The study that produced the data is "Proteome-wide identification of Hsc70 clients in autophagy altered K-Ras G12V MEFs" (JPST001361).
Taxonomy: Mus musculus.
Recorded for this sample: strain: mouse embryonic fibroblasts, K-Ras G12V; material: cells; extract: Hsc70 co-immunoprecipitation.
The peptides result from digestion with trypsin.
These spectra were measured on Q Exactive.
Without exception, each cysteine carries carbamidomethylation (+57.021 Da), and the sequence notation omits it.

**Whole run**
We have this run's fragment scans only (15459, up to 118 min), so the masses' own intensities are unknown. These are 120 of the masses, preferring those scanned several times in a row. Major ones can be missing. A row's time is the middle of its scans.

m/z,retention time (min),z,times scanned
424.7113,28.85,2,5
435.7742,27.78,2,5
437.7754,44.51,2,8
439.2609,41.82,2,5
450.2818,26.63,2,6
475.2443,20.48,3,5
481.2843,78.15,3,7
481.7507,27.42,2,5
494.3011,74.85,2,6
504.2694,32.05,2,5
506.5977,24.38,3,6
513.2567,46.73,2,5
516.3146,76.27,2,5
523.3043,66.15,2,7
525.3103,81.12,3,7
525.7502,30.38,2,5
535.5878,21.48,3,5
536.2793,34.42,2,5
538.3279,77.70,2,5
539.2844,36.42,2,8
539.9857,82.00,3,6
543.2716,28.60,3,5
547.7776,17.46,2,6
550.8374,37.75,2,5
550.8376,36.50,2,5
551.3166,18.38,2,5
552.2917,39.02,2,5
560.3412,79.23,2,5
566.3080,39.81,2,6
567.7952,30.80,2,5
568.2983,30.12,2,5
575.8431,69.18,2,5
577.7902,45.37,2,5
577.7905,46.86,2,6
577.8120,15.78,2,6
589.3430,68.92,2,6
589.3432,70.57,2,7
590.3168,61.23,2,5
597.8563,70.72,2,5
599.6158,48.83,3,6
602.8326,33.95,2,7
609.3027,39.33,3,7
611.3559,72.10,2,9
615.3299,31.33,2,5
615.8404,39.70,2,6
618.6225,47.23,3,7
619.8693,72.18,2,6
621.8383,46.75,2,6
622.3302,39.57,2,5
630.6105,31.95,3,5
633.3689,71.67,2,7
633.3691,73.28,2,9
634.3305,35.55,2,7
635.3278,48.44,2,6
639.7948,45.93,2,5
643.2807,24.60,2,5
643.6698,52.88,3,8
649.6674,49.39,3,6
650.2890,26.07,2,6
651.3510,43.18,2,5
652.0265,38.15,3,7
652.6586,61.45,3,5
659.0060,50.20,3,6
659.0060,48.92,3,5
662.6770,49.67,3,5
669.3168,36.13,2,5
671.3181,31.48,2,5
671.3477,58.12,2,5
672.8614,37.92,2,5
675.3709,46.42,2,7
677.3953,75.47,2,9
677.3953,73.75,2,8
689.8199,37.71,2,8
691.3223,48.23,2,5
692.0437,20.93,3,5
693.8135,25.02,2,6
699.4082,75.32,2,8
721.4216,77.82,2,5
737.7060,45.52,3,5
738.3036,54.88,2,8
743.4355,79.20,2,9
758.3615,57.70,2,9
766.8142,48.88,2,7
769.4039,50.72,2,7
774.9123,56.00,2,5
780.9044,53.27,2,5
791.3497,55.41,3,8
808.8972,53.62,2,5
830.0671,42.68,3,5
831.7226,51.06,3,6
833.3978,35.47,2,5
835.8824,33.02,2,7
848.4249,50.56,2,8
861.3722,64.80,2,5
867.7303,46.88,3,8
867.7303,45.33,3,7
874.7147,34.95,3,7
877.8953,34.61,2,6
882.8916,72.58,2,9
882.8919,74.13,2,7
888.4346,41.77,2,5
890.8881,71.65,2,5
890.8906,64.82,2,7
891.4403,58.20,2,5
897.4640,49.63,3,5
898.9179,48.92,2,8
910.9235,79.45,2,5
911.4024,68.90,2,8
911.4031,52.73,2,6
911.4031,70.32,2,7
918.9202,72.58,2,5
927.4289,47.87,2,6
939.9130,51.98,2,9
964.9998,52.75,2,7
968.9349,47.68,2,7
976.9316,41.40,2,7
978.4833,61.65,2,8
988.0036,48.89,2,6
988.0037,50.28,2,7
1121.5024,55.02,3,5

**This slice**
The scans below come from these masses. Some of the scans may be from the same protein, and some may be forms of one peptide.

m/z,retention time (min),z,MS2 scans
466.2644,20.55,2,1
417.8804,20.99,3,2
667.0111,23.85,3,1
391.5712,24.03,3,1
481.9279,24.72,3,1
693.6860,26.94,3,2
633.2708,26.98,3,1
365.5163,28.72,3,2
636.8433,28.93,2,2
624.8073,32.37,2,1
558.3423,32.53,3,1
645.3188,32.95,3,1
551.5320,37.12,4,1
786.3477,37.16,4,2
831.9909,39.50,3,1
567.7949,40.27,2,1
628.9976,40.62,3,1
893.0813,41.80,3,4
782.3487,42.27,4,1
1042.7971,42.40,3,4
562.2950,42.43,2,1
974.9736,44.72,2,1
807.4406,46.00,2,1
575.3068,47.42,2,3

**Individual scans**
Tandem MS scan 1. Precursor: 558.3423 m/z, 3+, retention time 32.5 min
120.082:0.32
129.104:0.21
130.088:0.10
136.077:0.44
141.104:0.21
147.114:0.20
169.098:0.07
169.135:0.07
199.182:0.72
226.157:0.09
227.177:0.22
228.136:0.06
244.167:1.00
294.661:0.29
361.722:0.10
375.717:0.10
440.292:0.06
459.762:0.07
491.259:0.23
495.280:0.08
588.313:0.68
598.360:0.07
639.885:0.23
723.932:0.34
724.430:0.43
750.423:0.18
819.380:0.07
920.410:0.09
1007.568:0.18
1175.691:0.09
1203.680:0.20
Interpreted peaks:
147.114	y(1)
244.167	y(2)
440.292	y(4)
598.360	y(6)
639.885	y(13) 2+
723.932	y(15) 2+
227.177	b(2)
129.104	y(1)-H2O
130.088	y(1)-NH3
226.157	y(2)-H2O
199.182	a(2)
141.104	internal PA-CO
169.098	internal PA
724.430	y(15) 2+ M+1
Sequences that fit:
1. LIPAPRGTGIVSAPVPK	highly likely

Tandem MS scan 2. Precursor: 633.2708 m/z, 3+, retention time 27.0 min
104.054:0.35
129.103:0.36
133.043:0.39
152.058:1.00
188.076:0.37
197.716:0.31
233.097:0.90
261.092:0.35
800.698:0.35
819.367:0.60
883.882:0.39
Interpreted peaks:
819.367	y(14) 2+
883.882	y(15) 2+
261.092	b(2)
129.103	y(1)-H2O
233.097	a(2)
104.054	imm M
133.043	imm C(cam)
Sequences that fit:
1. MEGSCPARWNIDSSCK	about even

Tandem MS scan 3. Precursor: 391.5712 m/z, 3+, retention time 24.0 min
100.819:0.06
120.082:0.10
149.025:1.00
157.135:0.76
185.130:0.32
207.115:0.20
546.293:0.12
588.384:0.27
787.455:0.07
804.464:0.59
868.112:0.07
Interpreted peaks:
588.384	y(5)
804.464	y(7)
185.130	b(2)
157.135	a(2)
Sequences that fit:
1. LAAISEATRLK	highly likely

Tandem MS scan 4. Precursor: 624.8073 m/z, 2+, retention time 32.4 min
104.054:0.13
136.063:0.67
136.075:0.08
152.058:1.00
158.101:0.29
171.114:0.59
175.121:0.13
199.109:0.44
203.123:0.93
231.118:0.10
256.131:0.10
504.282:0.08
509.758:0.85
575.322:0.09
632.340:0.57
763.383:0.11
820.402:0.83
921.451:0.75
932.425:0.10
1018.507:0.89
Interpreted peaks:
175.121	y(1)
504.282	y(4)
575.322	y(5)
632.340	y(6)
763.383	y(7)
820.402	y(8)
921.451	y(9)
1018.507	y(10)
509.758	y(10) 2+
231.118	b(2)
203.123	a(2)
171.114	internal PT-CO
199.109	internal PT
256.131	internal PTG
104.054	imm M
Sequences that fit:
1. MVPTGMGASLER	almost certain

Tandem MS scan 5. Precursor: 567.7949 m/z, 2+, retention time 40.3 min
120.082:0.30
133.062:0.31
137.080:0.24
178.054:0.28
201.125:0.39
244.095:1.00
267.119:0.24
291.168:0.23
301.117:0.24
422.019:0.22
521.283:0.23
Interpreted peaks:
291.168	y(3)
521.283	y(5)
244.095	b(2)
301.117	b(3)
201.125	internal LS
Sequences that fit:
1. DQGLSIMVSGK	highly likely

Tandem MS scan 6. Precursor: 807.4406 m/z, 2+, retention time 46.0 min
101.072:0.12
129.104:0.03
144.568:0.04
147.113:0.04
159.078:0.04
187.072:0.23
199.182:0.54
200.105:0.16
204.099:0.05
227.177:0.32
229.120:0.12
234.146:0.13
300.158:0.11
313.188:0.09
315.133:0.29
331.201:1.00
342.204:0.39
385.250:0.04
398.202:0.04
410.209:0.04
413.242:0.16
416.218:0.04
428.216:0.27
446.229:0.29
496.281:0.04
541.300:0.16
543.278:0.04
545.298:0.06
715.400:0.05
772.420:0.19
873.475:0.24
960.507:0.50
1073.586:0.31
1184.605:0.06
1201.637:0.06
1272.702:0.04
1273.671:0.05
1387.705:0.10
Interpreted peaks:
147.113	y(1)
234.146	y(2)
331.201	y(3)
446.229	y(4)
545.298	y(5)
715.400	y(7)
772.420	y(8)
873.475	y(9)
960.507	y(10)
1073.586	y(11)
1201.637	y(12)
1272.702	y(13)
1387.705	y(14)
227.177	b(2)
342.204	b(3)
413.242	b(4)
541.300	b(5)
129.104	y(1)-H2O
313.188	y(3)-H2O
428.216	y(4)-H2O
199.182	a(2)
385.250	a(4)
159.078	internal TG
187.072	internal DA
200.105	internal AQ
229.120	internal LD
300.158	internal LDA
315.133	internal DAQ
101.072	imm Q
Sequences that fit:
1. LLDAQLSTGGIVDPSK	almost certain

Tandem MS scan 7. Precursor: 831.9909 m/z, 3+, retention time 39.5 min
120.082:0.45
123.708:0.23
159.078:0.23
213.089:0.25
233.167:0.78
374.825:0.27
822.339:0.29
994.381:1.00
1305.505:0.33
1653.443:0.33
Interpreted peaks:
822.339	y(6)
994.381	y(8)
1305.505	y(11)
159.078	a(2)
213.089	internal DP
Sequences that fit:
1. DANEELNCQDPDVGDMEEEER	about even

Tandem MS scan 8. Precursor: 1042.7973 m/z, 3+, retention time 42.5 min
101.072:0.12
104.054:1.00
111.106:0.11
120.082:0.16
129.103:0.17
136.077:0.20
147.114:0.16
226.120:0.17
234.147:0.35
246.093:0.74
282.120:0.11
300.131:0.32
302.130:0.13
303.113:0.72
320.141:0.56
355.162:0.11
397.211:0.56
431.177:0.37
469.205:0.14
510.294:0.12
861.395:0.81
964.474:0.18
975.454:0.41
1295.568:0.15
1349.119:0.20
Interpreted peaks:
147.114	y(1)
234.147	y(2)
397.211	y(3)
510.294	y(4)
964.474	y(8)
1295.568	y(11)
861.395	y(15) 2+
246.093	b(2)
303.113	b(3)
431.177	b(4)
129.103	y(1)-H2O
226.120	internal QP
300.131	internal NGQ
355.162	internal PQE
469.205	internal PQEN
101.072	imm Q
104.054	imm M
120.082	imm F
136.077	imm Y
Sequences that fit:
1. MNGQPQENYKNTPPTMDTDGSYFLYSK	highly likely

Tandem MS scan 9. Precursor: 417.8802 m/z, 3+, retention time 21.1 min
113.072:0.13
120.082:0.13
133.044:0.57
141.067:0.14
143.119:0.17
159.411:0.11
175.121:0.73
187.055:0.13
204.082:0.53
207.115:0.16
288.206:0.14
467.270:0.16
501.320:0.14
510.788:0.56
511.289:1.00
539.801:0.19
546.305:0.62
Interpreted peaks:
175.121	y(1)
288.206	y(2)
501.320	y(4)
467.270	y(7) 2+
510.788	y(8) 2+
546.305	y(9) 2+
133.044	a(1)
204.082	a(2)
120.082	imm F
Sequences that fit:
1. CASFRENVLR	almost certain

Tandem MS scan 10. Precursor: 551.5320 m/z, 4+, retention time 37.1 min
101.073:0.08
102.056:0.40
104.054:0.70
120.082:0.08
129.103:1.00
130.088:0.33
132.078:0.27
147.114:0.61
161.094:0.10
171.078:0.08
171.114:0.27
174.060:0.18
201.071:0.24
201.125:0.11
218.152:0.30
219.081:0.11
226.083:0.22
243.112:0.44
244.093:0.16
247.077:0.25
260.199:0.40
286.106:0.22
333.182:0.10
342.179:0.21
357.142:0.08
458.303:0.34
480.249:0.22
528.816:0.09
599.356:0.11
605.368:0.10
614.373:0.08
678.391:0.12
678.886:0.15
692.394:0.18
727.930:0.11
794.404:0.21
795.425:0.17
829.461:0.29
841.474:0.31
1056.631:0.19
Interpreted peaks:
147.114	y(1)
260.199	y(2)
458.303	y(4)
605.368	y(5)
692.394	y(6)
829.461	y(7)
1056.631	y(9)
528.816	y(9) 2+
678.391	y(12) 2+
727.930	y(13) 2+
247.077	b(2)
129.103	y(1)-H2O
130.088	y(1)-NH3
219.081	a(2)
171.114	internal AV
226.083	internal NE-H2O
244.093	internal NE
102.056	imm E
104.054	imm M
120.082	imm F
Sequences that fit:
1. MDSTANEVEAVKVHSFPTLK	almost certain

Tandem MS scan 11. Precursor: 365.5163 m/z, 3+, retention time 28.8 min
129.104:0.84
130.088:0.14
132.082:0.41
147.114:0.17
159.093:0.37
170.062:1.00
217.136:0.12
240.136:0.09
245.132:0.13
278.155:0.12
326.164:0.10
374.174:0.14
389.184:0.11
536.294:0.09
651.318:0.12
Interpreted peaks:
147.114	y(1)
278.155	y(2)
129.104	b(2) 2+
130.088	y(1)-NH3
Sequences that fit:
1. KKGDDCLMK	highly likely

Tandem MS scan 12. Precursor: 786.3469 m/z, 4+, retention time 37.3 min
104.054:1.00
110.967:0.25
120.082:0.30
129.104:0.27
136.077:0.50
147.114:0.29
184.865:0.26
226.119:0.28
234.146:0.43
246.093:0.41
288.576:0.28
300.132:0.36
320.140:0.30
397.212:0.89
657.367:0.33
Compared with scan 8, this peptide measures about 15.99 Da heavier. Shared peaks include scan 8's b(2), y(1), y(2) and y(3).
Interpreted peaks:
147.114	y(1)
234.146	y(2)
397.212	y(3)
657.367	y(5)
246.093	b(2)
129.104	y(1)-H2O
226.119	internal QP
300.132	internal NGQ
104.054	imm M
120.082	imm F
136.077	imm Y
Sequences that fit:
1. MNGQPQENYKNTPPTM(+15.99)DTDGSYFLYSK	about even

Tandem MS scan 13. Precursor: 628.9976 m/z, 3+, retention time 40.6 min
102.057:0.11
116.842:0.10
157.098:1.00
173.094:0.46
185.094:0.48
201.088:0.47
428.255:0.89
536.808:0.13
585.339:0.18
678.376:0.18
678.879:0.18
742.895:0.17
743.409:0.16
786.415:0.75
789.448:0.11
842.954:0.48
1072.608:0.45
Interpreted peaks:
678.376	y(11) 2+
742.895	y(12) 2+
786.415	y(13) 2+
842.954	y(14) 2+
201.088	b(2)
173.094	a(2)
102.057	imm E
678.879	y(11) 2+ M+1
Sequences that fit:
1. AELSEGQVRQLEEQLR	highly likely

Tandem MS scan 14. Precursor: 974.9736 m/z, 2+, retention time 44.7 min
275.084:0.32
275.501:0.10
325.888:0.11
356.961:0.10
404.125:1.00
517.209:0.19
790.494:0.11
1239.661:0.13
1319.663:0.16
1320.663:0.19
Interpreted peaks:
1319.663	y(11)
275.084	b(2)
404.125	b(3)
517.209	b(4)
1320.663	y(11) M+1
Sequences that fit:
1. CNEIISWLDKNQTAEK	highly likely

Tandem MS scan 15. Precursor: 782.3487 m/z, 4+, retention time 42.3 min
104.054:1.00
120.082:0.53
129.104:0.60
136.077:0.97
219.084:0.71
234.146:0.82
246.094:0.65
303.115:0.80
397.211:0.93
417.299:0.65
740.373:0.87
The same neutral mass as scan 8, at another charge and at about the same time. The peaks in common include that scan's b(2), b(3), y(2) and y(3).
Interpreted peaks:
234.146	y(2)
397.211	y(3)
246.094	b(2)
303.115	b(3)
104.054	imm M
120.082	imm F
136.077	imm Y
Sequences that fit:
1. MNGQPQENYKNTPPTMDTDGSYFLYSK	about even

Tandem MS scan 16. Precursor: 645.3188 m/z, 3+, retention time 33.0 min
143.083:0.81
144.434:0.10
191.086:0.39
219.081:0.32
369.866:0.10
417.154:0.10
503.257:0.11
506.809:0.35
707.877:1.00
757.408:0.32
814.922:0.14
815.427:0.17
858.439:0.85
Interpreted peaks:
506.809	y(8) 2+
707.877	y(12) 2+
757.408	y(13) 2+
814.922	y(14) 2+
858.439	y(15) 2+
219.081	b(2)
191.086	a(2)
815.427	y(14) 2+ M+1
Sequences that fit:
1. SMSDVSAEDVQNLRQVR	highly likely

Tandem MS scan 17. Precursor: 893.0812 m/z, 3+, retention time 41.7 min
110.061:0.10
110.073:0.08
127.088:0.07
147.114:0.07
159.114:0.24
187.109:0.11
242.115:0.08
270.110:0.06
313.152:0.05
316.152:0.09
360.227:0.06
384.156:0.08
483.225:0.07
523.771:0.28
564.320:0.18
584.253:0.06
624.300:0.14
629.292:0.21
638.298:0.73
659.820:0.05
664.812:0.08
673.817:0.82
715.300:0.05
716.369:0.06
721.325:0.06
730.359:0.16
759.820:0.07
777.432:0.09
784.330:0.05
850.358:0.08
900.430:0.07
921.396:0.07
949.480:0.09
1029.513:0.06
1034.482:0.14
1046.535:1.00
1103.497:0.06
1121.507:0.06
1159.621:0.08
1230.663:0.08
Interpreted peaks: no ion series assigned
Sequences that fit: no reliable match

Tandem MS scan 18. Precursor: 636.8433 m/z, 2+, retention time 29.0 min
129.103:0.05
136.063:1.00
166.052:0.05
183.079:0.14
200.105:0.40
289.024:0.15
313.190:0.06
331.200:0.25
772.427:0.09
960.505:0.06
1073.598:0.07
Compared with scan 6, this peptide measures about 341.19 Da lighter. Recurring here: that scan's y(3), y(8), y(10) and y(11). Shifted by that mass: that scan's b(5) to 200.105 (b(2) here).
Interpreted peaks:
331.200	y(3)
772.427	y(8)
960.505	y(10)
1073.598	y(11)
200.105	b(2)
313.190	b(3)
129.103	y(1)-H2O
183.079	b(2)-NH3
Sequences that fit:
1. AQLSTGGIVDPSK	highly likely

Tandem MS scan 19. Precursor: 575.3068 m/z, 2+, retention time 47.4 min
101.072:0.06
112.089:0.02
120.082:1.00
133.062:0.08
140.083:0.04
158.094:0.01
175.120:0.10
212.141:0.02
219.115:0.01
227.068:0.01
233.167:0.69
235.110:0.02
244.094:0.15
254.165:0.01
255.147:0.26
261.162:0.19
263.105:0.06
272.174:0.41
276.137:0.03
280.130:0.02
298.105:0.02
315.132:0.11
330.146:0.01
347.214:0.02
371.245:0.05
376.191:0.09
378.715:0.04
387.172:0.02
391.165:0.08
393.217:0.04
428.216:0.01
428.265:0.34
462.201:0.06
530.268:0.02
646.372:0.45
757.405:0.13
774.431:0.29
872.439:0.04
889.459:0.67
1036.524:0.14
Interpreted peaks:
175.120	y(1)
272.174	y(2)
371.245	y(3)
428.265	y(4)
646.372	y(6)
774.431	y(7)
889.459	y(8)
1036.524	y(9)
261.162	b(2)
376.191	b(3)
158.094	y(1)-NH3
254.165	y(2)-H2O
255.147	y(2)-NH3
757.405	y(7)-NH3
872.439	y(8)-NH3
233.167	a(2)
219.115	internal AF
235.110	internal FD-CO
244.094	internal DQ
263.105	internal FD
276.137	internal AFG
315.132	internal DQA
391.165	internal FDQ
462.201	internal FDQA
101.072	imm Q
112.089	imm R-NH3
120.082	imm F
Sequences that fit:
1. LFDQAFGVPR	almost certain

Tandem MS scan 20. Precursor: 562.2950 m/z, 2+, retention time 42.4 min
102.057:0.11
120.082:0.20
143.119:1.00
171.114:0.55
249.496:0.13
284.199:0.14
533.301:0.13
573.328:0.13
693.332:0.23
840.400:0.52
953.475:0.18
Interpreted peaks:
533.301	y(5)
693.332	y(6)
840.400	y(7)
953.475	y(8)
171.114	b(2)
284.199	b(3)
143.119	a(2)
120.082	imm F
Sequences that fit:
1. AVIFCLSADK	highly likely

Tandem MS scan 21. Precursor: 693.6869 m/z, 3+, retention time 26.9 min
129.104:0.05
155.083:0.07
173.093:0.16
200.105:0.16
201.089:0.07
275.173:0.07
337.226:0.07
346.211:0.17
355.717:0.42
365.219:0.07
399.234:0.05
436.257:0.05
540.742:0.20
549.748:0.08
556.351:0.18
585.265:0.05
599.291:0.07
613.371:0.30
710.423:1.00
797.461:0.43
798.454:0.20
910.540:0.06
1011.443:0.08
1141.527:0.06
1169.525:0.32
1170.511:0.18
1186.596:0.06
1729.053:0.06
Interpreted peaks:
275.173	y(3)
346.211	y(4)
556.351	y(6)
613.371	y(7)
710.423	y(8)
355.717	y(8) 2+
797.461	y(9)
399.234	y(9) 2+
910.540	y(10)
201.089	b(2)
599.291	b(5)
1011.443	b(9)
549.748	b(10) 2+
1169.525	b(11)
585.265	b(11) 2+
129.104	y(1)-H2O
540.742	b(10)-H2O 2+
173.093	a(2)
1141.527	a(11)
155.083	internal PG
200.105	internal AGA
365.219	internal PGPL
436.257	internal PGPLA
Sequences that fit:
1. AENQRPAEDSALSPGPLAGAK	almost certain

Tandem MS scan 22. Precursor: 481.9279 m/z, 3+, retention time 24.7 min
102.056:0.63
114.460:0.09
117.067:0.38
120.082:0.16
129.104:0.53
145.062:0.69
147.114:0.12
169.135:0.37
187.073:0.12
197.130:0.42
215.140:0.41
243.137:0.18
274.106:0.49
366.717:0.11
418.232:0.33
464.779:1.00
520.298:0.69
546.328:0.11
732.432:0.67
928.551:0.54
Interpreted peaks:
147.114	y(1)
418.232	y(4)
546.328	y(5)
732.432	y(7)
366.717	y(7) 2+
928.551	y(9)
464.779	y(9) 2+
145.062	b(2)
274.106	b(3)
129.104	y(1)-H2O
520.298	y(10)-H2O 2+
117.067	a(2)
169.135	internal PV-CO
187.073	internal GE
197.130	internal PV
215.140	internal EI-CO
243.137	internal EI
102.056	imm E
Sequences that fit:
1. SGEIEPVSVKVGDK	almost certain

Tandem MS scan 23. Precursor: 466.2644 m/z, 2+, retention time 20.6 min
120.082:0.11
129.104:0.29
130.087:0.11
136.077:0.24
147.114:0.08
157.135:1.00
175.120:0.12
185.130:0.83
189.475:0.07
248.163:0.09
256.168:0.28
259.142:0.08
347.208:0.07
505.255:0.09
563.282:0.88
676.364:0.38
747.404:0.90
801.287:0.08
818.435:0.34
Compared with scan 3, this peptide measures about 241.18 Da lighter. Shared peaks include that scan's b(2). Moved by the same mass: scan 3's y(5) to 347.208 (y(3) here), y(7) to 563.282 (y(5) here).
Interpreted peaks:
175.120	y(1)
347.208	y(3)
563.282	y(5)
676.364	y(6)
747.404	y(7)
818.435	y(8)
185.130	b(2)
256.168	b(3)
259.142	y(2)-NH3
157.135	a(2)
Sequences that fit:
1. LAAISEATR	almost certain

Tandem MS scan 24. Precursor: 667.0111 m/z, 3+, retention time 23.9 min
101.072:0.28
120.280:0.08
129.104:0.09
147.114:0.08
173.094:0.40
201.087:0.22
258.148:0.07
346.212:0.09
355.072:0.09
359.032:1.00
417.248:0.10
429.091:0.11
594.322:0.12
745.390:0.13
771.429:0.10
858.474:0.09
Interpreted peaks:
147.114	y(1)
346.212	y(3)
417.248	y(4)
745.390	y(7)
858.474	y(8)
771.429	y(14) 2+
201.087	b(2)
129.104	y(1)-H2O
258.148	y(2)-NH3
173.094	a(2)
101.072	imm Q
Sequences that fit:
1. AEQESARQLQLAQEAAQK	highly likely

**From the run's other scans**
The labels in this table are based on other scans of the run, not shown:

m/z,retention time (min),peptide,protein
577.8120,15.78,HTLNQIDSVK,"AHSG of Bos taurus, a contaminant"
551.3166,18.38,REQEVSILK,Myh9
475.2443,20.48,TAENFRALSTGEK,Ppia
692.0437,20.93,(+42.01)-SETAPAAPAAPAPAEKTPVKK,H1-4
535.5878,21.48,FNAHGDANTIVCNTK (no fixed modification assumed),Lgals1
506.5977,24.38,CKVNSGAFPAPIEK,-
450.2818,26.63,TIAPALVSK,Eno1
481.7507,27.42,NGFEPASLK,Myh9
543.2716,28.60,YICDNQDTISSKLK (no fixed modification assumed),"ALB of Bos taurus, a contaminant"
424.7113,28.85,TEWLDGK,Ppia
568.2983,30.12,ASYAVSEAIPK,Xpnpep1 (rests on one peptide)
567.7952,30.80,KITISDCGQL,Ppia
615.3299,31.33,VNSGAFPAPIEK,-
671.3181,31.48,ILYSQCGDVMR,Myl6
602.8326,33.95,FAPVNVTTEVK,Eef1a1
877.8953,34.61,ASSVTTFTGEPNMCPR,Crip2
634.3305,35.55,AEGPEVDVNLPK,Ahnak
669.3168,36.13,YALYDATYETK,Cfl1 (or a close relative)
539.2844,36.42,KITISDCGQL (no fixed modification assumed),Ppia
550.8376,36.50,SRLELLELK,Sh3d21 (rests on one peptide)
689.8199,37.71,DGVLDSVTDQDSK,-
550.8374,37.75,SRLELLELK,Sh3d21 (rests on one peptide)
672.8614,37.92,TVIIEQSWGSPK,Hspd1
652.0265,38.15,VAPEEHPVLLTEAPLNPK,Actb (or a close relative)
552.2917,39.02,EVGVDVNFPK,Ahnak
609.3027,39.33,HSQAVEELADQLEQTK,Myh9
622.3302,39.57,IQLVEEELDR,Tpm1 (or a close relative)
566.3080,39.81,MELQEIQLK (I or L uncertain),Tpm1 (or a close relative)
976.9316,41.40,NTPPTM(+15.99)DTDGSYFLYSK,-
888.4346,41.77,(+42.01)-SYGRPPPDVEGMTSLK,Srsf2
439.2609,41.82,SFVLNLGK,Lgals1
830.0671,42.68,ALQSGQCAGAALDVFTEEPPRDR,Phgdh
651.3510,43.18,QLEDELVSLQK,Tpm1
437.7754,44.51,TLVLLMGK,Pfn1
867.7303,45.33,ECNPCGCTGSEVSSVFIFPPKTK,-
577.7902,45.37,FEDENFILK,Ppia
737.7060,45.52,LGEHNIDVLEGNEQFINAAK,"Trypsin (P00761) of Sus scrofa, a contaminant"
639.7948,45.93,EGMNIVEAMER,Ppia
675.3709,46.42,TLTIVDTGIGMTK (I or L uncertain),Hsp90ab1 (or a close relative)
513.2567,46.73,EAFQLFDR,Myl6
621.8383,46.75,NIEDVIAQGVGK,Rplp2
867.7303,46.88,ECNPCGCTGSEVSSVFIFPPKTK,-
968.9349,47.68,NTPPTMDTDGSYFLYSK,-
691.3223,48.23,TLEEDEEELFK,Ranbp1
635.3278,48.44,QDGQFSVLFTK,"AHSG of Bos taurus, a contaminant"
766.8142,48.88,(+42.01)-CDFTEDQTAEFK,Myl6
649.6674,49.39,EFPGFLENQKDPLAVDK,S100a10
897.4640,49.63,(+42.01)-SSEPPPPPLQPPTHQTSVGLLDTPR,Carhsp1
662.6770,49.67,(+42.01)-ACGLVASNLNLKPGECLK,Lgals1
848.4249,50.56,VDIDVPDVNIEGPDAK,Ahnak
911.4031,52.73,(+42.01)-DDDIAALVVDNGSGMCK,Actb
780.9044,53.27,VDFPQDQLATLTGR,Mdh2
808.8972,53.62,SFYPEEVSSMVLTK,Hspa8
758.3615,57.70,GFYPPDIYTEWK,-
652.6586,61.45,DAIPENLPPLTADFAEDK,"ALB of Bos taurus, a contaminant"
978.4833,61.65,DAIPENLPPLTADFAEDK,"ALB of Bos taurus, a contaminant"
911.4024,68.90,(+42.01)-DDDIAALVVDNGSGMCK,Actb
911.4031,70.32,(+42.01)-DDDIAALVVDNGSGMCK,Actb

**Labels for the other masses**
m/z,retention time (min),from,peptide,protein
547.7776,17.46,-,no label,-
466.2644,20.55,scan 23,LAAISEATR,Plec
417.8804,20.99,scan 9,CASFRENVLR,"TF of Bos taurus, a contaminant"
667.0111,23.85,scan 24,AEQESARQLQLAQEAAQK,Plec
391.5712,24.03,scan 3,LAAISEATRLK,Plec
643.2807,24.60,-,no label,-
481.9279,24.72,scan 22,SGEIEPVSVKVGDK,Hspe1
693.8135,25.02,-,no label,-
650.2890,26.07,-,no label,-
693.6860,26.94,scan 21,AENQRPAEDSALSPGPLAGAK,Lrrfip1
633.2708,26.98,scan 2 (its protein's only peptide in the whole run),MEGSCPARWNIDSSCK (uncertain),"Tfrc, if the peptide is right (rests on one peptide)"
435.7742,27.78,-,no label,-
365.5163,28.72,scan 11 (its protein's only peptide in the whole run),KKGDDCLMK,Pskh1 (rests on one peptide)
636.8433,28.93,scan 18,AQLSTGGIVDPSK,Plec
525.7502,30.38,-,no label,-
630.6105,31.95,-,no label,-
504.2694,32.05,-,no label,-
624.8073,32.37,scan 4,MVPTGMGASLER,Hnrnpm
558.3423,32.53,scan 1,LIPAPRGTGIVSAPVPK,Rps2
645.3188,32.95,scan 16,SMSDVSAEDVQNLRQVR,Lmo7
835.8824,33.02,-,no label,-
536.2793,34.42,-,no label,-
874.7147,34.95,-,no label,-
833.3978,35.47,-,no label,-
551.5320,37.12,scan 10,MDSTANEVEAVKVHSFPTLK,P4hb
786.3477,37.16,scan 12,MNGQPQENYKNTPPTM(+15.99)DTDGSYFLYSK (uncertain),-
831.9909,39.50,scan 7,DANEELNCQDPDVGDMEEEER (uncertain),"Lrrfip1, if the peptide is right"
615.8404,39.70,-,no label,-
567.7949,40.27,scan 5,DQGLSIMVSGK,Hdlbp
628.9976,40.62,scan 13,AELSEGQVRQLEEQLR,a variant or close relative of Tpm1
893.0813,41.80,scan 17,no label,-
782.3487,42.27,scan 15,MNGQPQENYKNTPPTMDTDGSYFLYSK (uncertain),-
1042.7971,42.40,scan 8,MNGQPQENYKNTPPTMDTDGSYFLYSK,-
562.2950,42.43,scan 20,AVIFCLSADK,Dstn
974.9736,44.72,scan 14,CNEIISWLDKNQTAEK,Hspa8
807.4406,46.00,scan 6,LLDAQLSTGGIVDPSK,Plec
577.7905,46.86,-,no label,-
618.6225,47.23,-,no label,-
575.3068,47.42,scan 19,LFDQAFGVPR,Hspb1
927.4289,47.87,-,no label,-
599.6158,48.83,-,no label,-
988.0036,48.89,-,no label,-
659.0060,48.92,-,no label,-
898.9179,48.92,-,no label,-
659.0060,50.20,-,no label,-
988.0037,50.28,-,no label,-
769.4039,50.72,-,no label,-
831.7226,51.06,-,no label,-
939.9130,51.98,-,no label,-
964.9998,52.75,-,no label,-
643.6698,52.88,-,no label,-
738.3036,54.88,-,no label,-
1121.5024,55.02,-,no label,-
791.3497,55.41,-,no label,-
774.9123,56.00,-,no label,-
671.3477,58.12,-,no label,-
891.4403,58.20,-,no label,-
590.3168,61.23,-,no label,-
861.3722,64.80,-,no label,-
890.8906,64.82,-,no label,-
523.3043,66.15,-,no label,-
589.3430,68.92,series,"probably a PEG-type polymer or detergent, in a series 44.026 Da apart in neutral mass",-
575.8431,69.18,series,"probably a PEG-type polymer or detergent, in a series 44.026 Da apart in neutral mass",-
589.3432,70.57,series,"probably a PEG-type polymer or detergent, in a series 44.026 Da apart in neutral mass",-
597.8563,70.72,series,"probably a PEG-type polymer or detergent, in a series 44.026 Da apart in neutral mass",-
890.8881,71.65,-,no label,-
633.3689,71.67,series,"probably a PEG-type polymer or detergent, in a series 44.026 Da apart in neutral mass",-
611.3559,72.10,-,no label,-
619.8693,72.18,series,"probably a PEG-type polymer or detergent, in a series 44.026 Da apart in neutral mass",-
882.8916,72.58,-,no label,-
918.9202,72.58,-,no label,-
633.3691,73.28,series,"probably a PEG-type polymer or detergent, in a series 44.026 Da apart in neutral mass",-
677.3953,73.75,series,"probably a PEG-type polymer or detergent, in a series 44.026 Da apart in neutral mass",-
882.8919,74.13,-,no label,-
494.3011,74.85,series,"probably a PEG-type polymer or detergent, in a series 44.026 Da apart in neutral mass",-
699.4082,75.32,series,"probably a PEG-type polymer or detergent, in a series 44.026 Da apart in neutral mass",-
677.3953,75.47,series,"probably a PEG-type polymer or detergent, in a series 44.026 Da apart in neutral mass",-
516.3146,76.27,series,"probably a PEG-type polymer or detergent, in a series 44.026 Da apart in neutral mass",-
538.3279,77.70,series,"probably a PEG-type polymer or detergent, in a series 44.026 Da apart in neutral mass",-
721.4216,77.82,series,"probably a PEG-type polymer or detergent, in a series 44.026 Da apart in neutral mass",-
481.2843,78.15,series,"probably a PEG-type polymer or detergent, in a series 44.026 Da apart in neutral mass",-
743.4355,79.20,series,"probably a PEG-type polymer or detergent, in a series 44.026 Da apart in neutral mass",-
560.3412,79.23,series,"probably a PEG-type polymer or detergent, in a series 44.026 Da apart in neutral mass",-
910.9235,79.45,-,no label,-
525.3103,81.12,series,"probably a PEG-type polymer or detergent, in a series 44.026 Da apart in neutral mass",-
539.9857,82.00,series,"probably a PEG-type polymer or detergent, in a series 44.026 Da apart in neutral mass",-

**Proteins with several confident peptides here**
- Scans 3, 6, 18, 23 and 24: 5 peptides of Plectin (Plec, Q9QXS1). These scans cover residues 1984-1994, 2173-2190 and 3277-3292 of its 4691 residues.